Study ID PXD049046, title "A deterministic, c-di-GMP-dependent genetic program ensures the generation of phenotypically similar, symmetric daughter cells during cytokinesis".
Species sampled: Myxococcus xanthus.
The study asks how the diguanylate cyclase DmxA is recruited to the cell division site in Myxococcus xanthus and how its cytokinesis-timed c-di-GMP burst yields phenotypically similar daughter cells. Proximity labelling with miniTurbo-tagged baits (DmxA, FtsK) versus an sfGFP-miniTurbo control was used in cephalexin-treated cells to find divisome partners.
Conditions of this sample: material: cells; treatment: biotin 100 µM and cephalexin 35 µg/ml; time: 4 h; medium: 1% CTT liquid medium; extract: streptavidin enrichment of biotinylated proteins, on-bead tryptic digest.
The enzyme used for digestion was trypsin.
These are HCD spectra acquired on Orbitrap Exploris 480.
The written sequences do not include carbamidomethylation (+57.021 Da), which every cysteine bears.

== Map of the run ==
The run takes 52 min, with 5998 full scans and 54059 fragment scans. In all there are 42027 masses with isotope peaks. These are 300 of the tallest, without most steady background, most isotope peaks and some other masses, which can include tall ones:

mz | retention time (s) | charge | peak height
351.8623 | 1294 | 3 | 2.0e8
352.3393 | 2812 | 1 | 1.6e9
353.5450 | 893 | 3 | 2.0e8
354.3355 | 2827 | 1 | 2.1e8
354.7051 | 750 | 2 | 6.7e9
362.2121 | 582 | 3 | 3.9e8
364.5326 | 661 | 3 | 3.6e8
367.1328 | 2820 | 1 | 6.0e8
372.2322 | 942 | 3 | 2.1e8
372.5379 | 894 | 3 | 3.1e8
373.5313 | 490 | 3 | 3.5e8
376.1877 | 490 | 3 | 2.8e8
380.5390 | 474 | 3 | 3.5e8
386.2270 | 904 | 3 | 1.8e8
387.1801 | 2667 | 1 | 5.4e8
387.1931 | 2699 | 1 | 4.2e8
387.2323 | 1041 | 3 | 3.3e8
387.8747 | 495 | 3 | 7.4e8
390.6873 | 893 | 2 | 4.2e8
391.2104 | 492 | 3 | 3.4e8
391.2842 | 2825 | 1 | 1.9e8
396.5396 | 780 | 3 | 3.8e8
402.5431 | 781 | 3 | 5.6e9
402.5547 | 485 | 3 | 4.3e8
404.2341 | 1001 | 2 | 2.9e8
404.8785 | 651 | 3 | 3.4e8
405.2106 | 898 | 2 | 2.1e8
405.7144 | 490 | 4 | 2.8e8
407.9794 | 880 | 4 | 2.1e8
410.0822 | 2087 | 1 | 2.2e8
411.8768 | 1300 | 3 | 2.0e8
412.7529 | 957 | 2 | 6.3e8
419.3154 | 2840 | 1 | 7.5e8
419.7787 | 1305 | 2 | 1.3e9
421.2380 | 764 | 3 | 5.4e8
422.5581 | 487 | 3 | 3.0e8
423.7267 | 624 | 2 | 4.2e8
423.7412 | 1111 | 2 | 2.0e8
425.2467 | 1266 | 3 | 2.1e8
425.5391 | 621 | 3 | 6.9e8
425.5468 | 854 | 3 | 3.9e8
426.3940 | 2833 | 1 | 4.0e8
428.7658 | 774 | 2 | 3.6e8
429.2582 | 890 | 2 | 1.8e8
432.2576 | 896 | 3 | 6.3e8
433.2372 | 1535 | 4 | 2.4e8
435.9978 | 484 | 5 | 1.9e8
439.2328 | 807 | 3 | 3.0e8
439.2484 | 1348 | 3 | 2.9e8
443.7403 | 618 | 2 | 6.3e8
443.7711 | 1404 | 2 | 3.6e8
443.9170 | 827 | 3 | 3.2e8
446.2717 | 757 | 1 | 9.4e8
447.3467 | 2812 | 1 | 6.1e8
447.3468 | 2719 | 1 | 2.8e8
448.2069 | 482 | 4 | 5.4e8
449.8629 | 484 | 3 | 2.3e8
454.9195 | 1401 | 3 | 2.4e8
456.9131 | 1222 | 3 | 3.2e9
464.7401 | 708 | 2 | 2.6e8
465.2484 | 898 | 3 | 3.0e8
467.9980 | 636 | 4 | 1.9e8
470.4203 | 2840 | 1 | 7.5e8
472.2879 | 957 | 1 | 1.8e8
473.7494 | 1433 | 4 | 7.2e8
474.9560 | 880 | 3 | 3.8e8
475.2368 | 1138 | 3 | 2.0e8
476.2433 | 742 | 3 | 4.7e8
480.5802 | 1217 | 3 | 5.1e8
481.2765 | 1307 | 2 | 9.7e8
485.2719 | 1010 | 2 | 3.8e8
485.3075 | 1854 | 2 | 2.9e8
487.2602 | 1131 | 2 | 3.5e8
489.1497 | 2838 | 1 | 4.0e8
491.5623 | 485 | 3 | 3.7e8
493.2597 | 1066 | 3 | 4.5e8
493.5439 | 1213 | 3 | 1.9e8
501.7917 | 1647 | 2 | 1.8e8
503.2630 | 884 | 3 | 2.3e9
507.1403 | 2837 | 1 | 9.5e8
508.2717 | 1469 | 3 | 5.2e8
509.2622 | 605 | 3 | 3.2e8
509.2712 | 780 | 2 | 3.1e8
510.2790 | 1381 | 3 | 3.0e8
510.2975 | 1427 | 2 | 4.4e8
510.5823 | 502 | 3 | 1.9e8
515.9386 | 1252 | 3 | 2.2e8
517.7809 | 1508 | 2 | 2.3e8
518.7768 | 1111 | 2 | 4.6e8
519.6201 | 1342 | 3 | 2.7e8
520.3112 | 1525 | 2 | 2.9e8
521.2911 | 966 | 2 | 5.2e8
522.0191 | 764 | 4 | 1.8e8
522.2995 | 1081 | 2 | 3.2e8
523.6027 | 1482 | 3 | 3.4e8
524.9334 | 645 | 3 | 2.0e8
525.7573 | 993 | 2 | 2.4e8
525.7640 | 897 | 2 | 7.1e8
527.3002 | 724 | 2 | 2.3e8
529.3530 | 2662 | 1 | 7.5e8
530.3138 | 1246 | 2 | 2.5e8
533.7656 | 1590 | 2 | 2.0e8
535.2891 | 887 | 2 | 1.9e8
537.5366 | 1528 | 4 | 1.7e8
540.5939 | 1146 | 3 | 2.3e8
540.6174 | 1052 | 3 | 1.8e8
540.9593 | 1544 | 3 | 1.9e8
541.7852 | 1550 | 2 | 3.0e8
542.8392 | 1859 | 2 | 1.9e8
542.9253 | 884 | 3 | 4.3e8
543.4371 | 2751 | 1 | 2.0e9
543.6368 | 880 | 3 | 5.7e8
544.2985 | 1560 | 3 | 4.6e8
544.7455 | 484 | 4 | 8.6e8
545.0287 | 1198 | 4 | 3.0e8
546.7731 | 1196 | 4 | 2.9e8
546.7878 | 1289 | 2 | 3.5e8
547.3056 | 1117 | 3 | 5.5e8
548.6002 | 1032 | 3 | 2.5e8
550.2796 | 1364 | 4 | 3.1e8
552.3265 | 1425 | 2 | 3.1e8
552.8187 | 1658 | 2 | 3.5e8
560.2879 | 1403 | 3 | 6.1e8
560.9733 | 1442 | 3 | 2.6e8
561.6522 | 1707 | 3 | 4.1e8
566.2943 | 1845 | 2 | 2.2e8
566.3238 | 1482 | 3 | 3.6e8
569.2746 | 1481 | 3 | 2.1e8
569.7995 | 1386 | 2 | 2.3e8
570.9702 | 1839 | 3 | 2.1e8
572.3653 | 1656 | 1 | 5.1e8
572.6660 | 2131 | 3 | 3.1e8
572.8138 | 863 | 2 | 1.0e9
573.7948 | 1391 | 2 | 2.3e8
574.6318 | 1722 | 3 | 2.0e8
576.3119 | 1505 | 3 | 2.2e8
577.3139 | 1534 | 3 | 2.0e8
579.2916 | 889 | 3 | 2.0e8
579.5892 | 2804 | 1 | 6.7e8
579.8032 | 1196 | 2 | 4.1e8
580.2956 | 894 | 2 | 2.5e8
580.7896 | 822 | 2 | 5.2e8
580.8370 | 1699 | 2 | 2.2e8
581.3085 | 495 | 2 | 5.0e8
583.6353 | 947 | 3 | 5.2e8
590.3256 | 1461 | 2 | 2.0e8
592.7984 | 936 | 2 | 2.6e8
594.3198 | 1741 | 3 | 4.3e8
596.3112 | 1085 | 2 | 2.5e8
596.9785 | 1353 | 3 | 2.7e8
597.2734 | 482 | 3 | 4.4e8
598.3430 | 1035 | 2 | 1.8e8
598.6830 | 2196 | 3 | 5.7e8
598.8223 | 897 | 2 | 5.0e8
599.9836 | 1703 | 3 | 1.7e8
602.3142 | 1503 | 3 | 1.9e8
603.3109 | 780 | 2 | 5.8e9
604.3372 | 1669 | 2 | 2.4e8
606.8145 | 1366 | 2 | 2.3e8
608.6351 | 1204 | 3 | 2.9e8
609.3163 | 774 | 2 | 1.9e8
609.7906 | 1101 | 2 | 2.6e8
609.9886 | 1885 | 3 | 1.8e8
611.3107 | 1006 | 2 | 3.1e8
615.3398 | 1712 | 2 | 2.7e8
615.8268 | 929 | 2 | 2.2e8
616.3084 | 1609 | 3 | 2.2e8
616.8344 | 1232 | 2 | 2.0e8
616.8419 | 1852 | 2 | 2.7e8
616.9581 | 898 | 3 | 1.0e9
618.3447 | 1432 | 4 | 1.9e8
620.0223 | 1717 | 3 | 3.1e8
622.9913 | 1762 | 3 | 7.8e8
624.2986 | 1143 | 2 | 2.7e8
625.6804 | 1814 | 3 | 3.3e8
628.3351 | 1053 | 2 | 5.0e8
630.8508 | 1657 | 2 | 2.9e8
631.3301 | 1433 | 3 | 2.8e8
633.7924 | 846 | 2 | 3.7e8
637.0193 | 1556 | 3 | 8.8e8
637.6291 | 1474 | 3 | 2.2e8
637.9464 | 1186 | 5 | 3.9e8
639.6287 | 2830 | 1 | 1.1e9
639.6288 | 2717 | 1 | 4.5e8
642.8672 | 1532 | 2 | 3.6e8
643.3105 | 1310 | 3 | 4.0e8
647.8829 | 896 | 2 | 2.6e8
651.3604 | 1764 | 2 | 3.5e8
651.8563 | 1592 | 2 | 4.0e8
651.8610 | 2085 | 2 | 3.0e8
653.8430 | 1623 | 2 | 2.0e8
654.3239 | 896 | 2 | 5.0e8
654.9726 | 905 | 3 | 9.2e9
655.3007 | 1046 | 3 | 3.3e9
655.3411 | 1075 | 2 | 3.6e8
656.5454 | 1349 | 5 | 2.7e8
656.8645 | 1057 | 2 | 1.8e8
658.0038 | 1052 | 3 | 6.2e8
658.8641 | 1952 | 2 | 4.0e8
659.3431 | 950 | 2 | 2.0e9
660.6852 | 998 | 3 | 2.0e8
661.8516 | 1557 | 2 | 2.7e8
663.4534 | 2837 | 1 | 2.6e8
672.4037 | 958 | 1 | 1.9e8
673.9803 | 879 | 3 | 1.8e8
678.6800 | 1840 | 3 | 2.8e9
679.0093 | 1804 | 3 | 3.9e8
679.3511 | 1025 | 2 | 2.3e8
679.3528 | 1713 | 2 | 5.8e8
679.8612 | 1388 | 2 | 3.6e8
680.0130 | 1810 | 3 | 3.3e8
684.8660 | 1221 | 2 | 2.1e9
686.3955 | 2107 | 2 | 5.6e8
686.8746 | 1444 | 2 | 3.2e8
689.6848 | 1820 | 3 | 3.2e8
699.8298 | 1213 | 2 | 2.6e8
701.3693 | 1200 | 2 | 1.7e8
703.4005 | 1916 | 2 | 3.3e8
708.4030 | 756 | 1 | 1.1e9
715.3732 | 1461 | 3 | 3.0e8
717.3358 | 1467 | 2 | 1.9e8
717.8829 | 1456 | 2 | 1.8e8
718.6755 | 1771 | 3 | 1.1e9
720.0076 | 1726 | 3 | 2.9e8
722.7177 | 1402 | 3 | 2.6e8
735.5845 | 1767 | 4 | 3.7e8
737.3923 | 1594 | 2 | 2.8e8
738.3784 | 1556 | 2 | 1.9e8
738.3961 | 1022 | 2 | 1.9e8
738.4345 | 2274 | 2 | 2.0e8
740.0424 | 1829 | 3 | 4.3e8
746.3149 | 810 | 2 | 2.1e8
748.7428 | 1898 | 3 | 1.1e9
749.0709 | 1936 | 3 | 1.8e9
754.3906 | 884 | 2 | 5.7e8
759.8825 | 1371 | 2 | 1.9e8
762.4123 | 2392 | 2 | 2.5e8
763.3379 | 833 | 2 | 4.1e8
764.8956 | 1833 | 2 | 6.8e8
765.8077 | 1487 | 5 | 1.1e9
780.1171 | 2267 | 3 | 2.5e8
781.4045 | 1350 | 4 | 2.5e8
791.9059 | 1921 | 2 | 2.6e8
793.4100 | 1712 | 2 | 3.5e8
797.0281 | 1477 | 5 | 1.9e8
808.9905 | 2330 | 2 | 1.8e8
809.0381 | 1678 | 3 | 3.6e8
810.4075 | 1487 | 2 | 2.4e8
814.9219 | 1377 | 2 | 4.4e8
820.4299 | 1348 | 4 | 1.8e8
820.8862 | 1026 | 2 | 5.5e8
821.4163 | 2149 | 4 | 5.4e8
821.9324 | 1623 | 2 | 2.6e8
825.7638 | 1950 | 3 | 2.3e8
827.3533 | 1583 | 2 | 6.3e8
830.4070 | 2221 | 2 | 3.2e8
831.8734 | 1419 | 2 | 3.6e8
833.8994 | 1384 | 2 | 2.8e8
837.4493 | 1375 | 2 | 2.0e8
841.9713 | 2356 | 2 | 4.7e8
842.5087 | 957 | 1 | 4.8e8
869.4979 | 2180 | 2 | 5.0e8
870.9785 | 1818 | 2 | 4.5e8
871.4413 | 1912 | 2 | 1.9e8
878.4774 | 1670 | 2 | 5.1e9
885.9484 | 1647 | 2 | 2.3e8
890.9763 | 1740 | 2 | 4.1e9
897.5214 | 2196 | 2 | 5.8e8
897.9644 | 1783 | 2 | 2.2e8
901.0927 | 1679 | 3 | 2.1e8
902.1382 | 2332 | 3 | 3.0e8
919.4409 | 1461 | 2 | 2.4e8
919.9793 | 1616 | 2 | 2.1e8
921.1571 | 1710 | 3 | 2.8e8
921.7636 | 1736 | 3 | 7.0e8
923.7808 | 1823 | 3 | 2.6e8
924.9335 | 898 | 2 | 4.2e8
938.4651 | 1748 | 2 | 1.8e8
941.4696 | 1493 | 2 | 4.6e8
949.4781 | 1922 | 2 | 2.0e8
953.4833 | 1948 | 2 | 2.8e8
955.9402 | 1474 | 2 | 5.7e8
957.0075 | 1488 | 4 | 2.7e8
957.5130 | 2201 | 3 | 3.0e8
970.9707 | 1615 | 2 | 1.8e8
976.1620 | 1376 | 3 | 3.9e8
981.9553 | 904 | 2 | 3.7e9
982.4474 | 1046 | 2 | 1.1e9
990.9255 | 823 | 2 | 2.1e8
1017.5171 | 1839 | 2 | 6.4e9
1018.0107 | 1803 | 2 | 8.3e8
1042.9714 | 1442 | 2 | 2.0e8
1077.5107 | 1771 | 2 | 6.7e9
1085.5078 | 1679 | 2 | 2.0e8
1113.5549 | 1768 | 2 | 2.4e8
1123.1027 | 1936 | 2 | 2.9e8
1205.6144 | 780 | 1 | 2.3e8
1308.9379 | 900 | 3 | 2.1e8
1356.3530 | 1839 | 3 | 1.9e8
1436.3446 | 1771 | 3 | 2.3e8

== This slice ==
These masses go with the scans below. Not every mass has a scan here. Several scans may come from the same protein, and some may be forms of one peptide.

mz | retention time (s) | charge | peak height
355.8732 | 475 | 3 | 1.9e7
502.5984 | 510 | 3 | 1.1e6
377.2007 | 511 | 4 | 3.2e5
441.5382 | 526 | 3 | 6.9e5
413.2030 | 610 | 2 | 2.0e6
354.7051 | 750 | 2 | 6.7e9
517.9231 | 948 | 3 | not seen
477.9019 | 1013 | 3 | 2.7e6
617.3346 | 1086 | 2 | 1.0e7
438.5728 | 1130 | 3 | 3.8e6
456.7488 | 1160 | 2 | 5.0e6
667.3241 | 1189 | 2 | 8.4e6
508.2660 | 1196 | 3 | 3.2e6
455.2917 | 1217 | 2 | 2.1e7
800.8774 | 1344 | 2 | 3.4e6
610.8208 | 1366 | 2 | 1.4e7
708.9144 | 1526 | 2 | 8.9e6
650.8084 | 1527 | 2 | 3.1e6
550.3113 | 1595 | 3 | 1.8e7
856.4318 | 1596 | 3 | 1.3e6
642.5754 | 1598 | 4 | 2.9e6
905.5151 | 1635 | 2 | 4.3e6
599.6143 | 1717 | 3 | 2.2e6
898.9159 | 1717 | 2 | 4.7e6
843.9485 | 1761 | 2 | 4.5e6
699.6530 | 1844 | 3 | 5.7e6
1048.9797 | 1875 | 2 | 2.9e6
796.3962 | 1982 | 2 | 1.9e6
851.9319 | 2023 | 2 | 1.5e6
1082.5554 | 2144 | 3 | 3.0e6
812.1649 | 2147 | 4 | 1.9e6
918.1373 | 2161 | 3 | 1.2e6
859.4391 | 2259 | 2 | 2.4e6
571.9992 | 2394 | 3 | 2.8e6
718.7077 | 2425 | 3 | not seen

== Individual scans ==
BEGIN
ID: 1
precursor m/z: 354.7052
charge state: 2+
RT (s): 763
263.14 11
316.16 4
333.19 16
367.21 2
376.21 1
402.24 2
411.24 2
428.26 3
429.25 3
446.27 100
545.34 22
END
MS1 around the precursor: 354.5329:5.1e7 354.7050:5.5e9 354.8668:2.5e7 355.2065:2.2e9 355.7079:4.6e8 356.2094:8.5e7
Matches: not identified

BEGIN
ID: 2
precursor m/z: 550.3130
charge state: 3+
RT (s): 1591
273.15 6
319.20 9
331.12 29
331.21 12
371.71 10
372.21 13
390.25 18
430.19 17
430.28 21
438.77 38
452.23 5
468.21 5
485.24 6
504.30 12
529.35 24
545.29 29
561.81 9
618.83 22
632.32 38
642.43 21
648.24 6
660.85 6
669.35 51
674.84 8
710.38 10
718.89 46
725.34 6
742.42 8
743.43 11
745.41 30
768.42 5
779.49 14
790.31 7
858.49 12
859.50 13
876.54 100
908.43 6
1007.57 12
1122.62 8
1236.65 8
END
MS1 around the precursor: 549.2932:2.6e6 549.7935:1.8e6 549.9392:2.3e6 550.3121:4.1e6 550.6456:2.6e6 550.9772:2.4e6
Matches:
* LVVTNDMPHLVVVGR: 99%
Assigned peaks:
m/z 331.12: int TND
m/z 331.21: y3
m/z 390.25: y7++
m/z 430.19: int VTND
m/z 430.28: y4
m/z 438.77: y8++
m/z 504.30: y9++
m/z 529.35: y5
m/z 561.81: y10++
m/z 618.83: y11++
m/z 642.43: y6
m/z 669.35: y12++
m/z 718.89: y13++
m/z 768.42: y14++
m/z 779.49: y7
m/z 876.54: y8
m/z 1122.62: y10
m/z 1236.65: y11
Another precursor seems to contribute: MTWDNAALLSPETAK, 3+, precursor 549.94. Ions: y3 319.20, y5 545.29, y6 632.32, y7 745.41, b7 790.31, y8 858.49

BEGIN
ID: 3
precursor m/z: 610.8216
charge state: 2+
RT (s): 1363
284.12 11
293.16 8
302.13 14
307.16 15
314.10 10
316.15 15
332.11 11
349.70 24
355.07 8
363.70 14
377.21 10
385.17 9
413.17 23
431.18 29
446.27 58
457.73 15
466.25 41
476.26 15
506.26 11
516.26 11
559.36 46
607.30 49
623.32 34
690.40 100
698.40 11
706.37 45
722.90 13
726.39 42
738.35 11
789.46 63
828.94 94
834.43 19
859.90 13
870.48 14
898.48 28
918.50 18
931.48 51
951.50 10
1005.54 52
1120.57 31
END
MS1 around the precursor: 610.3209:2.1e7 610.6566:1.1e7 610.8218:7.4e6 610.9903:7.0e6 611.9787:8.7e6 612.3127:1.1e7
Matches:
* VDSEVMLGTLR isolated at M+1: 99%
Assigned peaks:
m/z 284.12: b3-H2O
m/z 302.13: b3
m/z 314.10: int DSE-H2O
m/z 316.15: int SEV
m/z 332.11: int DSE
m/z 413.17: b4-H2O
m/z 431.18: b4
m/z 446.27: y4
m/z 559.36: y5
m/z 690.40: y6
m/z 789.46: y7
m/z 918.50: y8
m/z 1005.54: y9
m/z 1120.57: y10

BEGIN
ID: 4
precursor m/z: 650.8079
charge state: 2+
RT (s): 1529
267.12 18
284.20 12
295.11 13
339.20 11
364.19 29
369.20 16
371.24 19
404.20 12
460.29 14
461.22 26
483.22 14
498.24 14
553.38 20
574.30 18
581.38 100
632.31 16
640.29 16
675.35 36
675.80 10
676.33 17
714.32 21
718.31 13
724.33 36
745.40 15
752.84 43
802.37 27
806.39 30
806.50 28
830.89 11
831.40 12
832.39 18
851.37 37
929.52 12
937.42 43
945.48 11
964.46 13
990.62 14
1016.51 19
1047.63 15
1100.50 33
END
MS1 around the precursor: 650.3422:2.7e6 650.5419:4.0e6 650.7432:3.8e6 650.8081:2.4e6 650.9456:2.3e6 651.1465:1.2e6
Matches:
* SLYMMTLGCPK: 99%
Assigned peaks:
m/z 364.19: b3
m/z 404.20: y3
m/z 461.22: y4
m/z 574.30: y5
m/z 675.35: y6
m/z 806.39: y7
m/z 937.42: y8
m/z 1100.50: y9

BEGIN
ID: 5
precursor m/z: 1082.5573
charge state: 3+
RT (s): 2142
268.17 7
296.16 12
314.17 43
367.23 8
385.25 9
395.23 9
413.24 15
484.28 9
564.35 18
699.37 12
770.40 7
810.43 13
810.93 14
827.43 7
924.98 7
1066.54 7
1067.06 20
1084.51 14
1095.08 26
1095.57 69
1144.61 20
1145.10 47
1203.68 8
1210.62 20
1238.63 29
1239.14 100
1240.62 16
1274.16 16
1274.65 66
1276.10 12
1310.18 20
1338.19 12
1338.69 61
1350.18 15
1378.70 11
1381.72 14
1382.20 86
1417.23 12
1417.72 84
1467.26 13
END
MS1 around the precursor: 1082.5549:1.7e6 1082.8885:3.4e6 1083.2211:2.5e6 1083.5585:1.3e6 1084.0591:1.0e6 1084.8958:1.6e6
Matches:
* ELAVASGAAGMVGGQVLDTAEDRPSALDYLIR: 90%
Assigned peaks:
m/z 296.16: b3-H2O
m/z 314.17: b3
m/z 385.25: a4
m/z 395.23: b4-H2O
m/z 413.24: b4
m/z 484.28: b5
m/z 564.35: y4
m/z 699.37: b8
m/z 770.40: b9
m/z 810.43: y14++
m/z 810.93: y14++ isotope
m/z 827.43: b10
m/z 1066.54: y19++
m/z 1095.08: y20++
m/z 1144.61: y21++
m/z 1145.10: y21++ isotope
m/z 1203.68: y10
m/z 1238.63: y23++
m/z 1274.16: y24++
m/z 1338.19: y26++
m/z 1381.72: y27++
m/z 1417.23: y28++

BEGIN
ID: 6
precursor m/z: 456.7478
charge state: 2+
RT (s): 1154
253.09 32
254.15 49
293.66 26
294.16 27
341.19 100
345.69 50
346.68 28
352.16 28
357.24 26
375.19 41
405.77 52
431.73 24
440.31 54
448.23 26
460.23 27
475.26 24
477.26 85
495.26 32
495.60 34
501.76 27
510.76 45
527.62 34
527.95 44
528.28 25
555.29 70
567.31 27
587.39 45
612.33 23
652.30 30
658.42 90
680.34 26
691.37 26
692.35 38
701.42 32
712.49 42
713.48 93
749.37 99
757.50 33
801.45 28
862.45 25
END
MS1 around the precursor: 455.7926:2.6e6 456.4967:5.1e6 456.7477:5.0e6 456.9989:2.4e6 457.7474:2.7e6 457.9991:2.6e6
Matches:
* LGTTQAHGK: 60%
Assigned peaks:
m/z 254.15: b3-H2O
m/z 341.19: y3
m/z 448.23: parent-NH3++
m/z 555.29: b6-NH3
m/z 692.35: b7-NH3
m/z 749.37: b8-NH3

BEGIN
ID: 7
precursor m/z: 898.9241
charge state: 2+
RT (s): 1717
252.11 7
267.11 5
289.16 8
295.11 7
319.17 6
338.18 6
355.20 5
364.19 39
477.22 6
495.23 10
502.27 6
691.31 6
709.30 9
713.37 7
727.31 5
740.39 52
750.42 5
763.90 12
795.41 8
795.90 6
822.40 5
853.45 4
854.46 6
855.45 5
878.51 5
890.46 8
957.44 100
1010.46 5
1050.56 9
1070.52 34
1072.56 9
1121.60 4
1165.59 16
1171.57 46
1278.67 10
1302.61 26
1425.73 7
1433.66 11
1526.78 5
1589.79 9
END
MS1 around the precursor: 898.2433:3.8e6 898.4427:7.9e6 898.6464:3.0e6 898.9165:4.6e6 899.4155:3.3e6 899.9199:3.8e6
Against scan 4, this peptide measures about 496.23 Da heavier. Shared peaks include that scan's b3. Shifted by that mass: scan 4's y4 to 957.44 (y6 here), y5 to 1070.52 (y7 here), y6 to 1171.57 (y8 here), y7 to 1302.61 (y9 here), y8 to 1433.66 (y10 here).
Matches:
* SLYMMTLGCPK[Biotin]NR: 90%
Assigned peaks:
m/z 267.11: int YM-CO
m/z 289.16: y2
m/z 295.11: int YM
m/z 364.19: b3
m/z 477.22: b4-H2O
m/z 495.23: b4
m/z 709.30: b6-H2O
m/z 727.31: b6
m/z 740.39: y4
m/z 822.40: b7-H2O
m/z 957.44: y6
m/z 1070.52: y7
m/z 1171.57: y8
m/z 1302.61: y9
m/z 1433.66: y10

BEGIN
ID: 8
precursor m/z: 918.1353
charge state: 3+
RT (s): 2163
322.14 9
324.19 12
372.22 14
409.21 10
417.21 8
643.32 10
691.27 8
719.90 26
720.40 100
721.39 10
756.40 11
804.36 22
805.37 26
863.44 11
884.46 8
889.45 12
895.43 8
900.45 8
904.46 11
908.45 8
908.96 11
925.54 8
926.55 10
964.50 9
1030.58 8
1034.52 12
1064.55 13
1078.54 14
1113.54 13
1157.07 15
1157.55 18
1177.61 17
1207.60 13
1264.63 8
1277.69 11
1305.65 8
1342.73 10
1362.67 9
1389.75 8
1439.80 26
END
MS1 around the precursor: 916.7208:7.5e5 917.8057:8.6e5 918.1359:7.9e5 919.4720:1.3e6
Matches:
* GYTLVQEASDAQVIVVNTCAFIGPAK isolated at M+1: 80%
* GYTLVQEASDAQ[Deamidated]VIVVNTCAFIGPAK: 5%
Assigned peaks (first sequence):
m/z 322.14: b3
m/z 372.22: y4
m/z 417.21: b4-H2O
m/z 863.44: y8
m/z 964.50: y9
m/z 1078.54: y10
m/z 1177.61: y11
m/z 1362.67: b13
m/z 1389.75: y13

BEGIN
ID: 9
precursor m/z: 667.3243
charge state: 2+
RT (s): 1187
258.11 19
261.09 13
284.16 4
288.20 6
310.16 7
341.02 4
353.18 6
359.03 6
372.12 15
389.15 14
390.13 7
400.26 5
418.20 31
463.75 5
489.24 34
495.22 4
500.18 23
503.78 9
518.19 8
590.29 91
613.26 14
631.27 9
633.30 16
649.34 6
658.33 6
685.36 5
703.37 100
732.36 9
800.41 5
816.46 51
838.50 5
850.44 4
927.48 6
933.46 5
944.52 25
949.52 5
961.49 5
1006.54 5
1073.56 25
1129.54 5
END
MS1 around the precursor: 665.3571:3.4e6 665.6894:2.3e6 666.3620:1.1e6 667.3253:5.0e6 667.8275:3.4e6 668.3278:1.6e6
Matches:
* EMEQLLTAGEGR: 99%
Assigned peaks:
m/z 258.11: int EQ
m/z 261.09: b2
m/z 372.12: b3-H2O
m/z 389.15: int MEQ
m/z 390.13: b3
m/z 418.20: y4
m/z 463.75: y9-H2O++
m/z 489.24: y5
m/z 500.18: b4-H2O
m/z 518.19: b4
m/z 590.29: y6
m/z 613.26: b5-H2O
m/z 631.27: b5
m/z 685.36: y7-H2O
m/z 703.37: y7
m/z 816.46: y8
m/z 927.48: y9-NH3
m/z 944.52: y9
m/z 1073.56: y10

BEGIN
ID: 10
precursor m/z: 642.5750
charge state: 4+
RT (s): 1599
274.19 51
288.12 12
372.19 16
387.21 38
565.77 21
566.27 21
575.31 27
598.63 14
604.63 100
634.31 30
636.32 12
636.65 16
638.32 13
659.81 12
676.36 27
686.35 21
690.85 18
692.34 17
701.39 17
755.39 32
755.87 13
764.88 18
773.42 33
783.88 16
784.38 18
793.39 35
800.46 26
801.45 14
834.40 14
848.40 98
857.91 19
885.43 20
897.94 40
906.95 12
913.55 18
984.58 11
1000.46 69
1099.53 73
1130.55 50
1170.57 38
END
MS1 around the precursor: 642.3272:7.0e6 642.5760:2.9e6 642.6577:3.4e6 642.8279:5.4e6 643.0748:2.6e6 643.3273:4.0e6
Matches:
* AVSRDEMELVHIEGEVPTSVDVR: 90%
Assigned peaks:
m/z 274.19: y2
m/z 372.19: y3-NH3
m/z 387.21: y7++
m/z 575.31: y5
m/z 634.31: b11++
m/z 638.32: parent-NH3++++
m/z 676.36: y6
m/z 690.85: b12++
m/z 773.42: y7
m/z 783.88: b14++
m/z 784.38: b14++ isotope
m/z 848.40: b15++
m/z 897.94: b16++
m/z 1130.55: b10
m/z 1170.57: y11-NH3
Another precursor seems to contribute: SAAAALVEVAVQR, 2+, precursor 642.87. Ions: y6 701.39, y7 800.46, y8 913.55, y9 984.58

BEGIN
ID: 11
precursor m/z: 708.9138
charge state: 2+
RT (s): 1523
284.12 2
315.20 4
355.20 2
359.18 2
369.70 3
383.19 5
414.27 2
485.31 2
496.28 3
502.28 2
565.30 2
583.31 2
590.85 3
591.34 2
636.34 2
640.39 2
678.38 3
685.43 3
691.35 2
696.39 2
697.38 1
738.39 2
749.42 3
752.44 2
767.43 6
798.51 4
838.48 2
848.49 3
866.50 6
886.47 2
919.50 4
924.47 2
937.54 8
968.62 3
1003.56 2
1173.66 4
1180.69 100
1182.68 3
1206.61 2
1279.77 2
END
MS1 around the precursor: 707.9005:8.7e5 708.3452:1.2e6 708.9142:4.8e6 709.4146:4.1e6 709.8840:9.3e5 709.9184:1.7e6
Matches: no confident match

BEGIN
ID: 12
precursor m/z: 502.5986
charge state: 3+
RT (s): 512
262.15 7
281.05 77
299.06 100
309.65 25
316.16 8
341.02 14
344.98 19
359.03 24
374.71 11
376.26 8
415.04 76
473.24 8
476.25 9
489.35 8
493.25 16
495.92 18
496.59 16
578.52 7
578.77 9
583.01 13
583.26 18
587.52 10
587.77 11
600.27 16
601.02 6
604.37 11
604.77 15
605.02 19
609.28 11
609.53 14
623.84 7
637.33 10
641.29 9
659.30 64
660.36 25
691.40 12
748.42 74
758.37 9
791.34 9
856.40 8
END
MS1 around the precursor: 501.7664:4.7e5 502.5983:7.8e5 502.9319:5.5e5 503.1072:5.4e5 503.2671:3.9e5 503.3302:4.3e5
Matches:
* GEGKSEAVGSDITKK: 99%
Assigned peaks:
m/z 374.71: y7++
m/z 376.26: y3
m/z 496.59: parent-H2O+++
m/z 604.37: y5
m/z 641.29: b7-H2O
m/z 659.30: b7
m/z 660.36: y13++
m/z 691.40: y6
m/z 748.42: y7
m/z 758.37: b8

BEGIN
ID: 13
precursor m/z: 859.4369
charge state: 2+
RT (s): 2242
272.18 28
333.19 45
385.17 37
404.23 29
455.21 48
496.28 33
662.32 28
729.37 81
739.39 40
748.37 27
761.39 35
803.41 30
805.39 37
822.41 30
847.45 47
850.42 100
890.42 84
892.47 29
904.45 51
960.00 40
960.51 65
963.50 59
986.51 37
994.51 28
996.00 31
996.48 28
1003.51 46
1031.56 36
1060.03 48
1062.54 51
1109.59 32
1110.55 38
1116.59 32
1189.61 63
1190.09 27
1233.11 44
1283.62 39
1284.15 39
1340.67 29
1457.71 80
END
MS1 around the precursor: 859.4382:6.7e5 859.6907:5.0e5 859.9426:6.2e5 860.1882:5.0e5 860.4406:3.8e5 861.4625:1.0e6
Matches:
* IFPDELIEVMASEPK: 90%
Assigned peaks:
m/z 385.17: int ASEP
m/z 455.21: int PDEL
m/z 662.32: y6
m/z 729.37: y13++
m/z 761.39: y7
m/z 850.42: parent-H2O++
m/z 890.42: y8
m/z 1003.51: y9
m/z 1116.59: y10
m/z 1457.71: y13

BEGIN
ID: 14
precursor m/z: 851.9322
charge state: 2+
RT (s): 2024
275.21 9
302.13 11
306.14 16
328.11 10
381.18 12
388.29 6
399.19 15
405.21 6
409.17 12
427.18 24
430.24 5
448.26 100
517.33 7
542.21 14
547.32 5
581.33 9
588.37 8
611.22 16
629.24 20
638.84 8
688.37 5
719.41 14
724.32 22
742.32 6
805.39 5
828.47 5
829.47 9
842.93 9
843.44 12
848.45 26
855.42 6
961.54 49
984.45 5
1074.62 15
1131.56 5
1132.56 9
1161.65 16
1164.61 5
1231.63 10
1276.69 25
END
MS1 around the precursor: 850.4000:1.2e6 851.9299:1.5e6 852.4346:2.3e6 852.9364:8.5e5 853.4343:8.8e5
Matches:
* [Gln->pyro-Glu]-QESVDSILEMAELKK: 99%
Assigned peaks:
m/z 275.21: y2
m/z 302.13: int SVD
m/z 328.11: b3
m/z 388.29: y3
m/z 399.19: a4
m/z 409.17: b4-H2O
m/z 427.18: b4
m/z 517.33: y4
m/z 542.21: b5
m/z 581.33: y10++
m/z 588.37: y5
m/z 611.22: b6-H2O
m/z 629.24: b6
m/z 638.84: y11++
m/z 688.37: y12++
m/z 719.41: y6
m/z 724.32: b7-H2O
m/z 742.32: b7
m/z 842.93: parent-H2O++
m/z 848.45: y7
m/z 855.42: b8
m/z 961.54: y8
m/z 984.45: b9
m/z 1074.62: y9
m/z 1161.65: y10
m/z 1276.69: y11

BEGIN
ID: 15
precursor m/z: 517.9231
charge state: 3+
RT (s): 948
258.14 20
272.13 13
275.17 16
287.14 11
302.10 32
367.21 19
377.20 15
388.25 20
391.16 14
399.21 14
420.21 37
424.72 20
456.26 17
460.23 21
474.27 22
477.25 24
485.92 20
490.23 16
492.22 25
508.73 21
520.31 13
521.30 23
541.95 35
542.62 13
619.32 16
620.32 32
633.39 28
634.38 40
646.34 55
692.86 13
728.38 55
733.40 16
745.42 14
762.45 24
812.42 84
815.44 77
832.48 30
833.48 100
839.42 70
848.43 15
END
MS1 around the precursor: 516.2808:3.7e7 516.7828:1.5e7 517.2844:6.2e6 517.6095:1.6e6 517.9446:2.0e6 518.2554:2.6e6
Matches:
* LANEADVPMHVAER: 60%
Assigned peaks:
m/z 287.14: y2-NH3
m/z 420.21: y7++
m/z 456.26: y4-H2O
m/z 474.27: y4
m/z 839.42: y7

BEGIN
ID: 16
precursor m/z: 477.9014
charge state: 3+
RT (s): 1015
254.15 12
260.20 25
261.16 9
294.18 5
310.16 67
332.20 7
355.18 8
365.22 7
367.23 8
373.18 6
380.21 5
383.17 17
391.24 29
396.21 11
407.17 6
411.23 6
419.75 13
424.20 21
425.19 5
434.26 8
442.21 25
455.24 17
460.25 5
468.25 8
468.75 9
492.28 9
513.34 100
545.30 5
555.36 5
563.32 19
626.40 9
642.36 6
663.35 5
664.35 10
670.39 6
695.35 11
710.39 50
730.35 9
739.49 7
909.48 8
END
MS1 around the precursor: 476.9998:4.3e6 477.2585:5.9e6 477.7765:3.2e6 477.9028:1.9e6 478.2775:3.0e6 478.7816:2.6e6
Matches:
* YLDMPVQHVSDK: 60%
Assigned peaks:
m/z 455.24: y8++
m/z 695.35: y6-H2O
m/z 909.48: y8

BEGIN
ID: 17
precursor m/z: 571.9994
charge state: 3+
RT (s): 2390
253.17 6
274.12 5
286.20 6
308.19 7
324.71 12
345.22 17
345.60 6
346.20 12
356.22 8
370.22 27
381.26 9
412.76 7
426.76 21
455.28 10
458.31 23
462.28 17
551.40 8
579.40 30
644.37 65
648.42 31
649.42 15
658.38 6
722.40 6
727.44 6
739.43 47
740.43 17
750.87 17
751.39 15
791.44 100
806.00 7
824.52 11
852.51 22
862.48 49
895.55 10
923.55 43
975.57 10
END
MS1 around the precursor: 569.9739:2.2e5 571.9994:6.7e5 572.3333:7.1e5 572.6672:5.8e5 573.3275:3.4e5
Matches:
* LRPVLCLAFADLVAR: 99%
Assigned peaks:
m/z 274.12: int LC
m/z 345.22: y3
m/z 370.22: b6++
m/z 426.76: b7++
m/z 458.31: y4
m/z 462.28: b8++
m/z 551.40: a5
m/z 579.40: b5
m/z 644.37: y6
m/z 722.40: b6-NH3
m/z 739.43: b6
m/z 791.44: y7
m/z 824.52: a7
m/z 852.51: b7
m/z 862.48: y8
m/z 895.55: a8
m/z 923.55: b8
m/z 975.57: y9

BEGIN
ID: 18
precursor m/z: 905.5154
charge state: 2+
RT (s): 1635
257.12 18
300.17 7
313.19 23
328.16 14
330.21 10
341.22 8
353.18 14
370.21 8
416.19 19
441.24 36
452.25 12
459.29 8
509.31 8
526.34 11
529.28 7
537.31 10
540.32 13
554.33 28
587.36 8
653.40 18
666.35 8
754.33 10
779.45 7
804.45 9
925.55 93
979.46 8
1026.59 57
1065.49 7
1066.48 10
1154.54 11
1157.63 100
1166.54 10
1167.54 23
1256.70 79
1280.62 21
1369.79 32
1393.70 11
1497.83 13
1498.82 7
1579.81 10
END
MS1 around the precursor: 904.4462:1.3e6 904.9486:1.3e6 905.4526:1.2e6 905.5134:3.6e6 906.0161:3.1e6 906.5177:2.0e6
Matches:
* LAQQLVMTPQLQQAIK: 99%
Assigned peaks:
m/z 257.12: int QQ
m/z 313.19: b3
m/z 328.16: int AQQ
m/z 341.22: int QLV
m/z 370.21: int QQL
m/z 441.24: b4
m/z 459.29: y4
m/z 526.34: a5
m/z 537.31: b5-NH3
m/z 554.33: b5
m/z 587.36: y5
m/z 653.40: b6
m/z 666.35: int PQLQQA
m/z 804.45: y14-H2O++
m/z 925.55: y8
m/z 1026.59: y9
m/z 1157.63: y10
m/z 1256.70: y11
m/z 1369.79: y12
m/z 1497.83: y13

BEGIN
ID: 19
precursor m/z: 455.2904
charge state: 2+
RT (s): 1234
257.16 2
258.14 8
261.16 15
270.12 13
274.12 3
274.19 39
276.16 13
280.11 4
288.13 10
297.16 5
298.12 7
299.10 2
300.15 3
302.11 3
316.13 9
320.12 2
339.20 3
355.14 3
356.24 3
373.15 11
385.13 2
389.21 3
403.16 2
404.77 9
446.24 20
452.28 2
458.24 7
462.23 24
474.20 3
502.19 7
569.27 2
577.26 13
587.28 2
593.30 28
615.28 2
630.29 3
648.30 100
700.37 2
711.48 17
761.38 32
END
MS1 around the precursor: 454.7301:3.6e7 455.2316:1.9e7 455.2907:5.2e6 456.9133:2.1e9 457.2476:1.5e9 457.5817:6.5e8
Matches: unidentified

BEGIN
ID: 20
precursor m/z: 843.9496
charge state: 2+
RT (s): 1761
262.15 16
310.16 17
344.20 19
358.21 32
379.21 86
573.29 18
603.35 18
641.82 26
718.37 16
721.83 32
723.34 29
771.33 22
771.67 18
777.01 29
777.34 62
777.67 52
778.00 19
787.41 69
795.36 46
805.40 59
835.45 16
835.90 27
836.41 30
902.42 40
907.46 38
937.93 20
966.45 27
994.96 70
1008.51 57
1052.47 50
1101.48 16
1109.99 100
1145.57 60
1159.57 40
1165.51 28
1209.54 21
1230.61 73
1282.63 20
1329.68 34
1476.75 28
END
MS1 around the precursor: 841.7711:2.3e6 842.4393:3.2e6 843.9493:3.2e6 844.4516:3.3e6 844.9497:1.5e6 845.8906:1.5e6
Matches:
* LPFVAK[Biotin]SDVELSR: 90%
Assigned peaks:
m/z 262.15: y2
m/z 344.20: int PFV
m/z 358.21: b3
m/z 603.35: y5
m/z 718.37: y6
m/z 787.41: y12++
m/z 805.40: y7
m/z 1159.57: y8
m/z 1230.61: y9
m/z 1329.68: y10
m/z 1476.75: y11

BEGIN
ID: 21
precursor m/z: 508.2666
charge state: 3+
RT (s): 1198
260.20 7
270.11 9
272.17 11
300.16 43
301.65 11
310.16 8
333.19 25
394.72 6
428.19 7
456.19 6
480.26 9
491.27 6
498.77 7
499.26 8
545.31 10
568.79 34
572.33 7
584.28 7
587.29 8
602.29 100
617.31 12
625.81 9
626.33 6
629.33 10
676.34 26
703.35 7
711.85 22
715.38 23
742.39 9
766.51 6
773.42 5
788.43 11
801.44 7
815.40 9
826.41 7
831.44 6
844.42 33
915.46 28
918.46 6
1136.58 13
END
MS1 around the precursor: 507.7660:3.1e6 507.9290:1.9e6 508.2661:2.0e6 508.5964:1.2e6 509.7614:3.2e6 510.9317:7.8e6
Matches:
* VATNPEDRFTMLK isolated at M+1: 90%
Assigned peaks:
m/z 260.20: y2
m/z 568.79: y9++
m/z 625.81: y10++
m/z 676.34: y11++
m/z 703.35: y12-NH3++
m/z 711.85: y12++
m/z 1136.58: y9

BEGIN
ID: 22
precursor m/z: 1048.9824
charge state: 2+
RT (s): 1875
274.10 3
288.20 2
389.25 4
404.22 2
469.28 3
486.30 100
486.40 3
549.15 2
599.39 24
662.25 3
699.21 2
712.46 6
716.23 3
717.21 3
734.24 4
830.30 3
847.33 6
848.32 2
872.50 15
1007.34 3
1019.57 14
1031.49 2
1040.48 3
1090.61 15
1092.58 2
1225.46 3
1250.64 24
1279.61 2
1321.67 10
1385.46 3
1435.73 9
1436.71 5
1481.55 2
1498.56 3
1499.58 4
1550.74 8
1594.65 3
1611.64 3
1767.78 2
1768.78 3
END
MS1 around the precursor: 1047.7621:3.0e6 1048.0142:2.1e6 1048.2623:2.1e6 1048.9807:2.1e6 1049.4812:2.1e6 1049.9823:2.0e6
Matches:
* ISEGCDNACAFCIIPTLR: 99%
Assigned peaks:
m/z 274.10: int SEG
m/z 288.20: y2
m/z 389.25: y3
m/z 469.28: y4-NH3
m/z 486.30: y4
m/z 599.39: y5
m/z 662.25: b6
m/z 712.46: y6
m/z 830.30: b8-NH3
m/z 847.33: b8
m/z 872.50: y7
m/z 1007.34: b9
m/z 1019.57: y8
m/z 1040.48: parent-NH3++
m/z 1090.61: y9
m/z 1225.46: b11
m/z 1250.64: y10
m/z 1321.67: y11
m/z 1435.73: y12
m/z 1481.55: b13-NH3
m/z 1498.56: b13
m/z 1550.74: y13
m/z 1594.65: b14-NH3
m/z 1611.64: b14
m/z 1767.78: y15
m/z 1768.78: y15 isotope

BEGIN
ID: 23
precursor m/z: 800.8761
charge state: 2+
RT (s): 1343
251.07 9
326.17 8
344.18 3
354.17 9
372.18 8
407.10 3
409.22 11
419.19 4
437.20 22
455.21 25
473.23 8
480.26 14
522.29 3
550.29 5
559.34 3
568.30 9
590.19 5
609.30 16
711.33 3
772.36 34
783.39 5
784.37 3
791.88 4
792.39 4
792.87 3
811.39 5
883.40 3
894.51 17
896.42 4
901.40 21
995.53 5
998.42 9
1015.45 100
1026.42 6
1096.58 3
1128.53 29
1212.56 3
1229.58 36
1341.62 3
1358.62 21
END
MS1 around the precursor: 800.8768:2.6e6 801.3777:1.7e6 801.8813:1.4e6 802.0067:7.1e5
Matches:
* ELETINEYEAYAR: 99%
Assigned peaks:
m/z 344.18: a3
m/z 354.17: b3-H2O
m/z 372.18: b3
m/z 409.22: y3
m/z 455.21: b4-H2O
m/z 473.23: b4
m/z 480.26: y4
m/z 568.30: b5-H2O
m/z 609.30: y5
m/z 772.36: y6
m/z 791.88: parent-H2O++
m/z 811.39: b7-H2O
m/z 883.40: y7-H2O
m/z 901.40: y7
m/z 998.42: y8-NH3
m/z 1015.45: y8
m/z 1128.53: y9
m/z 1212.56: y10-NH3
m/z 1229.58: y10
m/z 1341.62: y11-NH3
m/z 1358.62: y11

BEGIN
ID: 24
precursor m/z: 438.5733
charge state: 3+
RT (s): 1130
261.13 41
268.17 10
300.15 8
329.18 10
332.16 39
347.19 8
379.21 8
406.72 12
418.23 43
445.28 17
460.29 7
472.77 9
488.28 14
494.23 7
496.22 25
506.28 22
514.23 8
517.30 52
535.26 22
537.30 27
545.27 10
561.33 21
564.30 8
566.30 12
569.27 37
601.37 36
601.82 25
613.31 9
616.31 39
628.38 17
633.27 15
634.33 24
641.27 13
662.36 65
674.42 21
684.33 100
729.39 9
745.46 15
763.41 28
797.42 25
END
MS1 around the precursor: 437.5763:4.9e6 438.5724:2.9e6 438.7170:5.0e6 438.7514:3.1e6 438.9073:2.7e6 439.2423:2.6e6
Matches:
* SRPIDDIVAEAK: 90%
Assigned peaks:
m/z 300.15: int VAE
m/z 329.18: y3-H2O
m/z 347.19: y3
m/z 418.23: y4
m/z 517.30: y5
m/z 684.33: b6
m/z 797.42: b7
Another precursor seems to contribute: M[Oxidation]LAWDPK, 2+, precursor 438.72. Ions: b2 261.13, b3 332.16, y4 545.27, y5 616.31, b5 633.27, y6 729.39

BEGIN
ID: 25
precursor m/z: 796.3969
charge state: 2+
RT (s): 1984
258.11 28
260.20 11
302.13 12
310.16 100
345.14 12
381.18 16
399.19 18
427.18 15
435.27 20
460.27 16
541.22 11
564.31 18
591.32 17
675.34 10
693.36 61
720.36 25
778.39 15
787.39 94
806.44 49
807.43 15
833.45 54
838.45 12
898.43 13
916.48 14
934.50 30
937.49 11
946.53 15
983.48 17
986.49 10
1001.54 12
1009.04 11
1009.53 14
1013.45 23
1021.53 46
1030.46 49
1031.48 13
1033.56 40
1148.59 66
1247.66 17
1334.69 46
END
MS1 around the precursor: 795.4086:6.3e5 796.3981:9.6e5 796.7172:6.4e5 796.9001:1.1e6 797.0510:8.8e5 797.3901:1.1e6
Matches:
* QESVDSILEMAELK: 99%
Assigned peaks:
m/z 258.11: b2
m/z 260.20: y2
m/z 302.13: int SVD
m/z 345.14: b3
m/z 427.18: b4-NH3
m/z 460.27: y4
m/z 541.22: b5-H2O
m/z 591.32: y5
m/z 720.36: y6
m/z 787.39: parent-H2O++
m/z 833.45: y7
m/z 946.53: y8
m/z 1033.56: y9
m/z 1148.59: y10
m/z 1247.66: y11
m/z 1334.69: y12

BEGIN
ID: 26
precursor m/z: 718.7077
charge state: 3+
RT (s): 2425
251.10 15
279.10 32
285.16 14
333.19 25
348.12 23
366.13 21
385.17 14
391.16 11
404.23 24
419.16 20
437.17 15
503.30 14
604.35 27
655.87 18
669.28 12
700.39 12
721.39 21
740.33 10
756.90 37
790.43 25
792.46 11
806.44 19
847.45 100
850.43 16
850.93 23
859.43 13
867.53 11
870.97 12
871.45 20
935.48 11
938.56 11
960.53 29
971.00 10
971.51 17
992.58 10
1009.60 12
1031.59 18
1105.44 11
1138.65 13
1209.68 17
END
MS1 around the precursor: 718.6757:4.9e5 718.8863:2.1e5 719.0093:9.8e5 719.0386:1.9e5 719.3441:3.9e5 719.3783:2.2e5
Matches:
* VNAEEVAMTAEAAHVVMLLR: 99%
Assigned peaks:
m/z 285.16: b3
m/z 655.87: y12++
m/z 721.39: y13++
m/z 756.90: y14++
m/z 806.44: y15++
m/z 867.53: y7
m/z 870.97: y16++
m/z 935.48: y17++
m/z 938.56: y8
m/z 971.00: y18++
m/z 971.51: y18++ isotope
m/z 992.58: y9-NH3
m/z 1009.60: y9
m/z 1138.65: y10
m/z 1209.68: y11
Another precursor seems to contribute: YDSAPATDGSGTALGWTVAWK, 3+, precursor 718.68. Ions: b2 279.10, y2 333.19, b3 366.13, y3 404.23, b4 437.17, y4 503.30, y5 604.35, y6 790.43, y7 847.45, y8 960.53

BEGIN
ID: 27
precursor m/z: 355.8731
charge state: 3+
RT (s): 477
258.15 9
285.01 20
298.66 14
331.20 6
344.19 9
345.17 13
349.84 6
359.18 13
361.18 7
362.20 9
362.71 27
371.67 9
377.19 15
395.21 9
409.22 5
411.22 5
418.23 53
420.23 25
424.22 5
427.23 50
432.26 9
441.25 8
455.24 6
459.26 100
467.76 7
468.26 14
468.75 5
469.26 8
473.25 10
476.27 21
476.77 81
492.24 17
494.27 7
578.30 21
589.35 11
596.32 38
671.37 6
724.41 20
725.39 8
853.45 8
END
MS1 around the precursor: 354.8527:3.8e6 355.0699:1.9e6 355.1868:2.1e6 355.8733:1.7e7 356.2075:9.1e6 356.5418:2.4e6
Matches:
* LVEKHPQSK: 99%
Assigned peaks:
m/z 258.15: int EK
m/z 298.66: y5++
m/z 344.19: y3-H2O
m/z 362.20: y3
m/z 362.71: y6++
m/z 377.19: int EKH-H2O
m/z 395.21: int EKH
m/z 418.23: y7-H2O++
m/z 427.23: y7++
m/z 441.25: y4-H2O
m/z 459.26: y4
m/z 467.76: y8-H2O++
m/z 476.77: y8++
m/z 494.27: int VEKH
m/z 578.30: y5-H2O
m/z 589.35: b5-H2O
m/z 596.32: y5
m/z 724.41: y6
m/z 853.45: y7

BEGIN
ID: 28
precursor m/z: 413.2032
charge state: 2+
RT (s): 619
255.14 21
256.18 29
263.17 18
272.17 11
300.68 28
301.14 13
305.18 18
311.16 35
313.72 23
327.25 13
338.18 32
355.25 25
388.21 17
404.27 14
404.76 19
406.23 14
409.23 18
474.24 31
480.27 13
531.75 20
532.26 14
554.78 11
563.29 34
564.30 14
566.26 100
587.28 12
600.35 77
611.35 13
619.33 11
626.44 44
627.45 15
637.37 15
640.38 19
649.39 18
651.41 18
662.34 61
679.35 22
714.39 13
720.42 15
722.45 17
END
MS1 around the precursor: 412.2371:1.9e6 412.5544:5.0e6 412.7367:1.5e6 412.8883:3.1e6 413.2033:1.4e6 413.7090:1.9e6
Matches:
* YGEELSK: 60%
Assigned peaks:
m/z 662.34: y6

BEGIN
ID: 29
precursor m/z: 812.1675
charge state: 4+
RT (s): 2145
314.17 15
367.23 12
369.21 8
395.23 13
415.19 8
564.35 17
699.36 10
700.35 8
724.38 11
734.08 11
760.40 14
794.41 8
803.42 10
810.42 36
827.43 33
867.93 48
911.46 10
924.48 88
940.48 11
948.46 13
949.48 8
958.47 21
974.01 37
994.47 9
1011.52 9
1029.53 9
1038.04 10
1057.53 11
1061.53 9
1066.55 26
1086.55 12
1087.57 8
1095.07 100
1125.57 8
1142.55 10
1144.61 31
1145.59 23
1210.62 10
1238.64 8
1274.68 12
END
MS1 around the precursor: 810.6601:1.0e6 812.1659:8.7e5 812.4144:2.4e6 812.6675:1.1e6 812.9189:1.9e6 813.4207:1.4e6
Same neutral mass as scan 5, in a different charge state and at about the same time. Shared peaks include that scan's b8, b10, y4, y14++, y19++, y20++, y21++ and y23++.
Matches:
* ELAVASGAAGMVGGQVLDTAEDRPSALDYLIR: 90%
Assigned peaks:
m/z 314.17: b3
m/z 369.21: int PSAL
m/z 395.23: b4-H2O
m/z 564.35: y4
m/z 699.36: b8
m/z 724.38: y12++
m/z 810.42: y14++
m/z 827.43: b10
m/z 867.93: y15++
m/z 924.48: y16++
m/z 958.47: b11
m/z 974.01: y17++
m/z 1029.53: y18-NH3++
m/z 1038.04: y18++
m/z 1057.53: b12
m/z 1066.55: y19++
m/z 1086.55: y20-NH3++
m/z 1095.07: y20++
m/z 1144.61: y21++
m/z 1238.64: y23++

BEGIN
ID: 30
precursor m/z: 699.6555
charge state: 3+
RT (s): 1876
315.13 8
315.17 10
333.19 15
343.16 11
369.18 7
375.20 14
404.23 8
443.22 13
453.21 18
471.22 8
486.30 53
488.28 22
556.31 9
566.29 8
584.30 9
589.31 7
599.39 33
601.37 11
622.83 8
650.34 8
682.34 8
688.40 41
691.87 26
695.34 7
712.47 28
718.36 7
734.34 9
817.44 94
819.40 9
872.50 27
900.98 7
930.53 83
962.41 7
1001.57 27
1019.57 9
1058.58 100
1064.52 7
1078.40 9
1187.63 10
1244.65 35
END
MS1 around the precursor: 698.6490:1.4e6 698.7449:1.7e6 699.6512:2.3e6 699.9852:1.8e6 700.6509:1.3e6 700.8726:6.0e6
The same neutral mass as scan 22, in a different charge state and at about the same time. Shared peaks include scan 22's y4, y5, y6, y7 and y8.
Matches:
* ISEGCDNACAFCIIPTLR: 90%
Assigned peaks:
m/z 369.18: b4-H2O
m/z 486.30: y4
m/z 599.39: y5
m/z 712.47: y6
m/z 718.36: y12++
m/z 872.50: y7
m/z 1001.57: y8-H2O
m/z 1019.57: y8
m/z 1078.40: b10

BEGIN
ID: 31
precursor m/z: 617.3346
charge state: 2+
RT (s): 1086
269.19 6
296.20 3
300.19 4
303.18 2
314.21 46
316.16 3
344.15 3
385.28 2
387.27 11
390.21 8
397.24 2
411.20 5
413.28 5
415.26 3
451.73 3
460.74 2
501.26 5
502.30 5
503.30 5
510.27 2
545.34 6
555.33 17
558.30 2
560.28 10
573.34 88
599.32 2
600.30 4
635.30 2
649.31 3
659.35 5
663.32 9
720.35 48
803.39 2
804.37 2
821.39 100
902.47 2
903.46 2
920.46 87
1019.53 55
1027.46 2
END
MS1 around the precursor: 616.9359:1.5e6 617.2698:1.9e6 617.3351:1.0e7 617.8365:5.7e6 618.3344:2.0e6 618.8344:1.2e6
Matches:
* TLVVTGCLSQR: 99%
Assigned peaks:
m/z 296.20: b3-H2O
m/z 300.19: int VVT
m/z 303.18: y2
m/z 314.21: b3
m/z 385.28: a4
m/z 390.21: y3
m/z 411.20: y7++
m/z 413.28: b4
m/z 451.73: y8-H2O++
m/z 460.74: y8++
m/z 501.26: y9-H2O++
m/z 503.30: y4
m/z 510.27: y9++
m/z 663.32: y5
m/z 720.35: y6
m/z 803.39: y7-H2O
m/z 804.37: y7-NH3
m/z 821.39: y7
m/z 920.46: y8
m/z 1019.53: y9

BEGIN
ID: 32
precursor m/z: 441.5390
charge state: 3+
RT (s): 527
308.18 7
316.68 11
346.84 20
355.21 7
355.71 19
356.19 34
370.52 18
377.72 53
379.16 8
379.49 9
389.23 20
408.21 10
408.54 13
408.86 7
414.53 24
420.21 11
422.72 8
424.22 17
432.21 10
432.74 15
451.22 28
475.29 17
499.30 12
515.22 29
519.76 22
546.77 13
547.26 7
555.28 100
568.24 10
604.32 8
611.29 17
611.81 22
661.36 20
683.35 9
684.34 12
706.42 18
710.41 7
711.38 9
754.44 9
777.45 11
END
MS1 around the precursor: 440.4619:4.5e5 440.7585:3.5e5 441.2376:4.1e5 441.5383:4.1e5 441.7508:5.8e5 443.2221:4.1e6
Matches:
* DRENM[Oxidation]GENITK: 90%
Assigned peaks:
m/z 420.21: parent-CH4SO+++
m/z 475.29: y4
m/z 515.22: b4
m/z 604.32: y5
m/z 661.36: y6

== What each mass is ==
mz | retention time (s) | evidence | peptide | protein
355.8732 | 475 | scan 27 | LVEKHPQSK | agmU
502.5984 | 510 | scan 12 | GEGKSEAVGSDITKK | agmU
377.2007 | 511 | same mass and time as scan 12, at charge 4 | GEGKSEAVGSDITKK | agmU
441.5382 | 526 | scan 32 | DRENM[Oxidation]GENITK | Uncharacterized protein (A0A4Y6CM74)
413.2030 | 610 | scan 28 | YGEELSK (uncertain) | rimO, if the peptide is right
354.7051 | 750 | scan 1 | unknown | -
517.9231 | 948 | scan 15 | LANEADVPMHVAER (uncertain) | rpoN, if the peptide is right
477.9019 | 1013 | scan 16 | YLDMPVQHVSDK (uncertain) | rimO, if the peptide is right
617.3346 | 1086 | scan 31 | TLVVTGCLSQR | rimO
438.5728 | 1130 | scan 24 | SRPIDDIVAEAK | rimO
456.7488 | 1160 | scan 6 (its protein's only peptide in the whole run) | LGTTQAHGK (uncertain) | sigB, if the peptide is right (rests on one peptide)
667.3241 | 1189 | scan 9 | EMEQLLTAGEGR | Uncharacterized protein (Q1D4N7)
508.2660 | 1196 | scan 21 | VATNPEDRFTMLK isolated at M+1 | agmU
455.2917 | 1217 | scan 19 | unknown | -
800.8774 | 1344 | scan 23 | ELETINEYEAYAR | encB
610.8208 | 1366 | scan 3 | VDSEVMLGTLR isolated at M+1 | rimO
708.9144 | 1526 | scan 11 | unknown | -
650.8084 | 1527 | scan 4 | SLYMMTLGCPK | rimO
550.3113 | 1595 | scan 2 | LVVTNDMPHLVVVGR | Uncharacterized protein (Q1D4N7)
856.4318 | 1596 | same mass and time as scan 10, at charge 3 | AVSRDEMELVHIEGEVPTSVDVR | Uncharacterized protein (Q1D4N7)
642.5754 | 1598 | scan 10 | AVSRDEMELVHIEGEVPTSVDVR | Uncharacterized protein (Q1D4N7)
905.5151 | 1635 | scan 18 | LAQQLVMTPQLQQAIK | rpoN
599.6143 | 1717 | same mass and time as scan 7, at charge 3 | SLYMMTLGCPK[Biotin]NR | rimO
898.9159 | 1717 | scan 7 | SLYMMTLGCPK[Biotin]NR | rimO
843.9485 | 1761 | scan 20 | LPFVAK[Biotin]SDVELSR | arsenite-transporting ATPase (Q1D4F4)
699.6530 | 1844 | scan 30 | ISEGCDNACAFCIIPTLR | rimO
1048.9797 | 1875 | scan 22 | ISEGCDNACAFCIIPTLR | rimO
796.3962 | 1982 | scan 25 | QESVDSILEMAELK | rimO
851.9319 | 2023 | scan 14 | [Gln->pyro-Glu]-QESVDSILEMAELKK | rimO
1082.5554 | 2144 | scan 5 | ELAVASGAAGMVGGQVLDTAEDRPSALDYLIR | Polyprenyl synthetase family protein (A0A7Y4IDW4)
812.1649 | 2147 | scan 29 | ELAVASGAAGMVGGQVLDTAEDRPSALDYLIR | Polyprenyl synthetase family protein (A0A7Y4IDW4)
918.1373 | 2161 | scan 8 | GYTLVQEASDAQVIVVNTCAFIGPAK isolated at M+1 (uncertain) | rimO
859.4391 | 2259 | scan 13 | IFPDELIEVMASEPK | rimO
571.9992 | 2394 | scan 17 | LRPVLCLAFADLVAR | Polyprenyl synthetase family protein (A0A7Y4IDW4)
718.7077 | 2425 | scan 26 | VNAEEVAMTAEAAHVVMLLR | arsenite-transporting ATPase (Q1D4F4)

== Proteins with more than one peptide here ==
- Scans 2, 9 and 10: 3 peptides of Uncharacterized protein (MXAN_4211, Q1D4N7). These scans cover residues 148-159, 171-185 and 353-375 of its 459 residues.
- Scans 3, 4, 7, 8, 13, 14, 22, 24, 25, 30 and 31: 10 peptides of Ribosomal protein uS12 methylthiotransferase RimO (rimO, Q1DC90). These scans cover residues 8-31, 34-74, 80-90, 154-171, 176-187 and 241-255 of its 476 residues. Scans 16 and 28 may belong here too.
- Scans 5, 17 and 29: 2 peptides of Polyprenyl synthetase family protein (HNV28_01565, A0A7Y4IDW4). These scans cover residues 52-66 and 147-178 of its 297 residues.
- Scans 12, 21 and 27: 3 peptides of Hypothetical adventurous gliding motility protein U (agmU, Q846S4). These scans cover residues 228-236, 359-371 and 579-593 of its 1219 residues.
- Scans 20 and 26: 2 peptides of arsenite-transporting ATPase (MXAN_4294, Q1D4F4). These scans cover residues 102-121 and 328-340 of its 387 residues.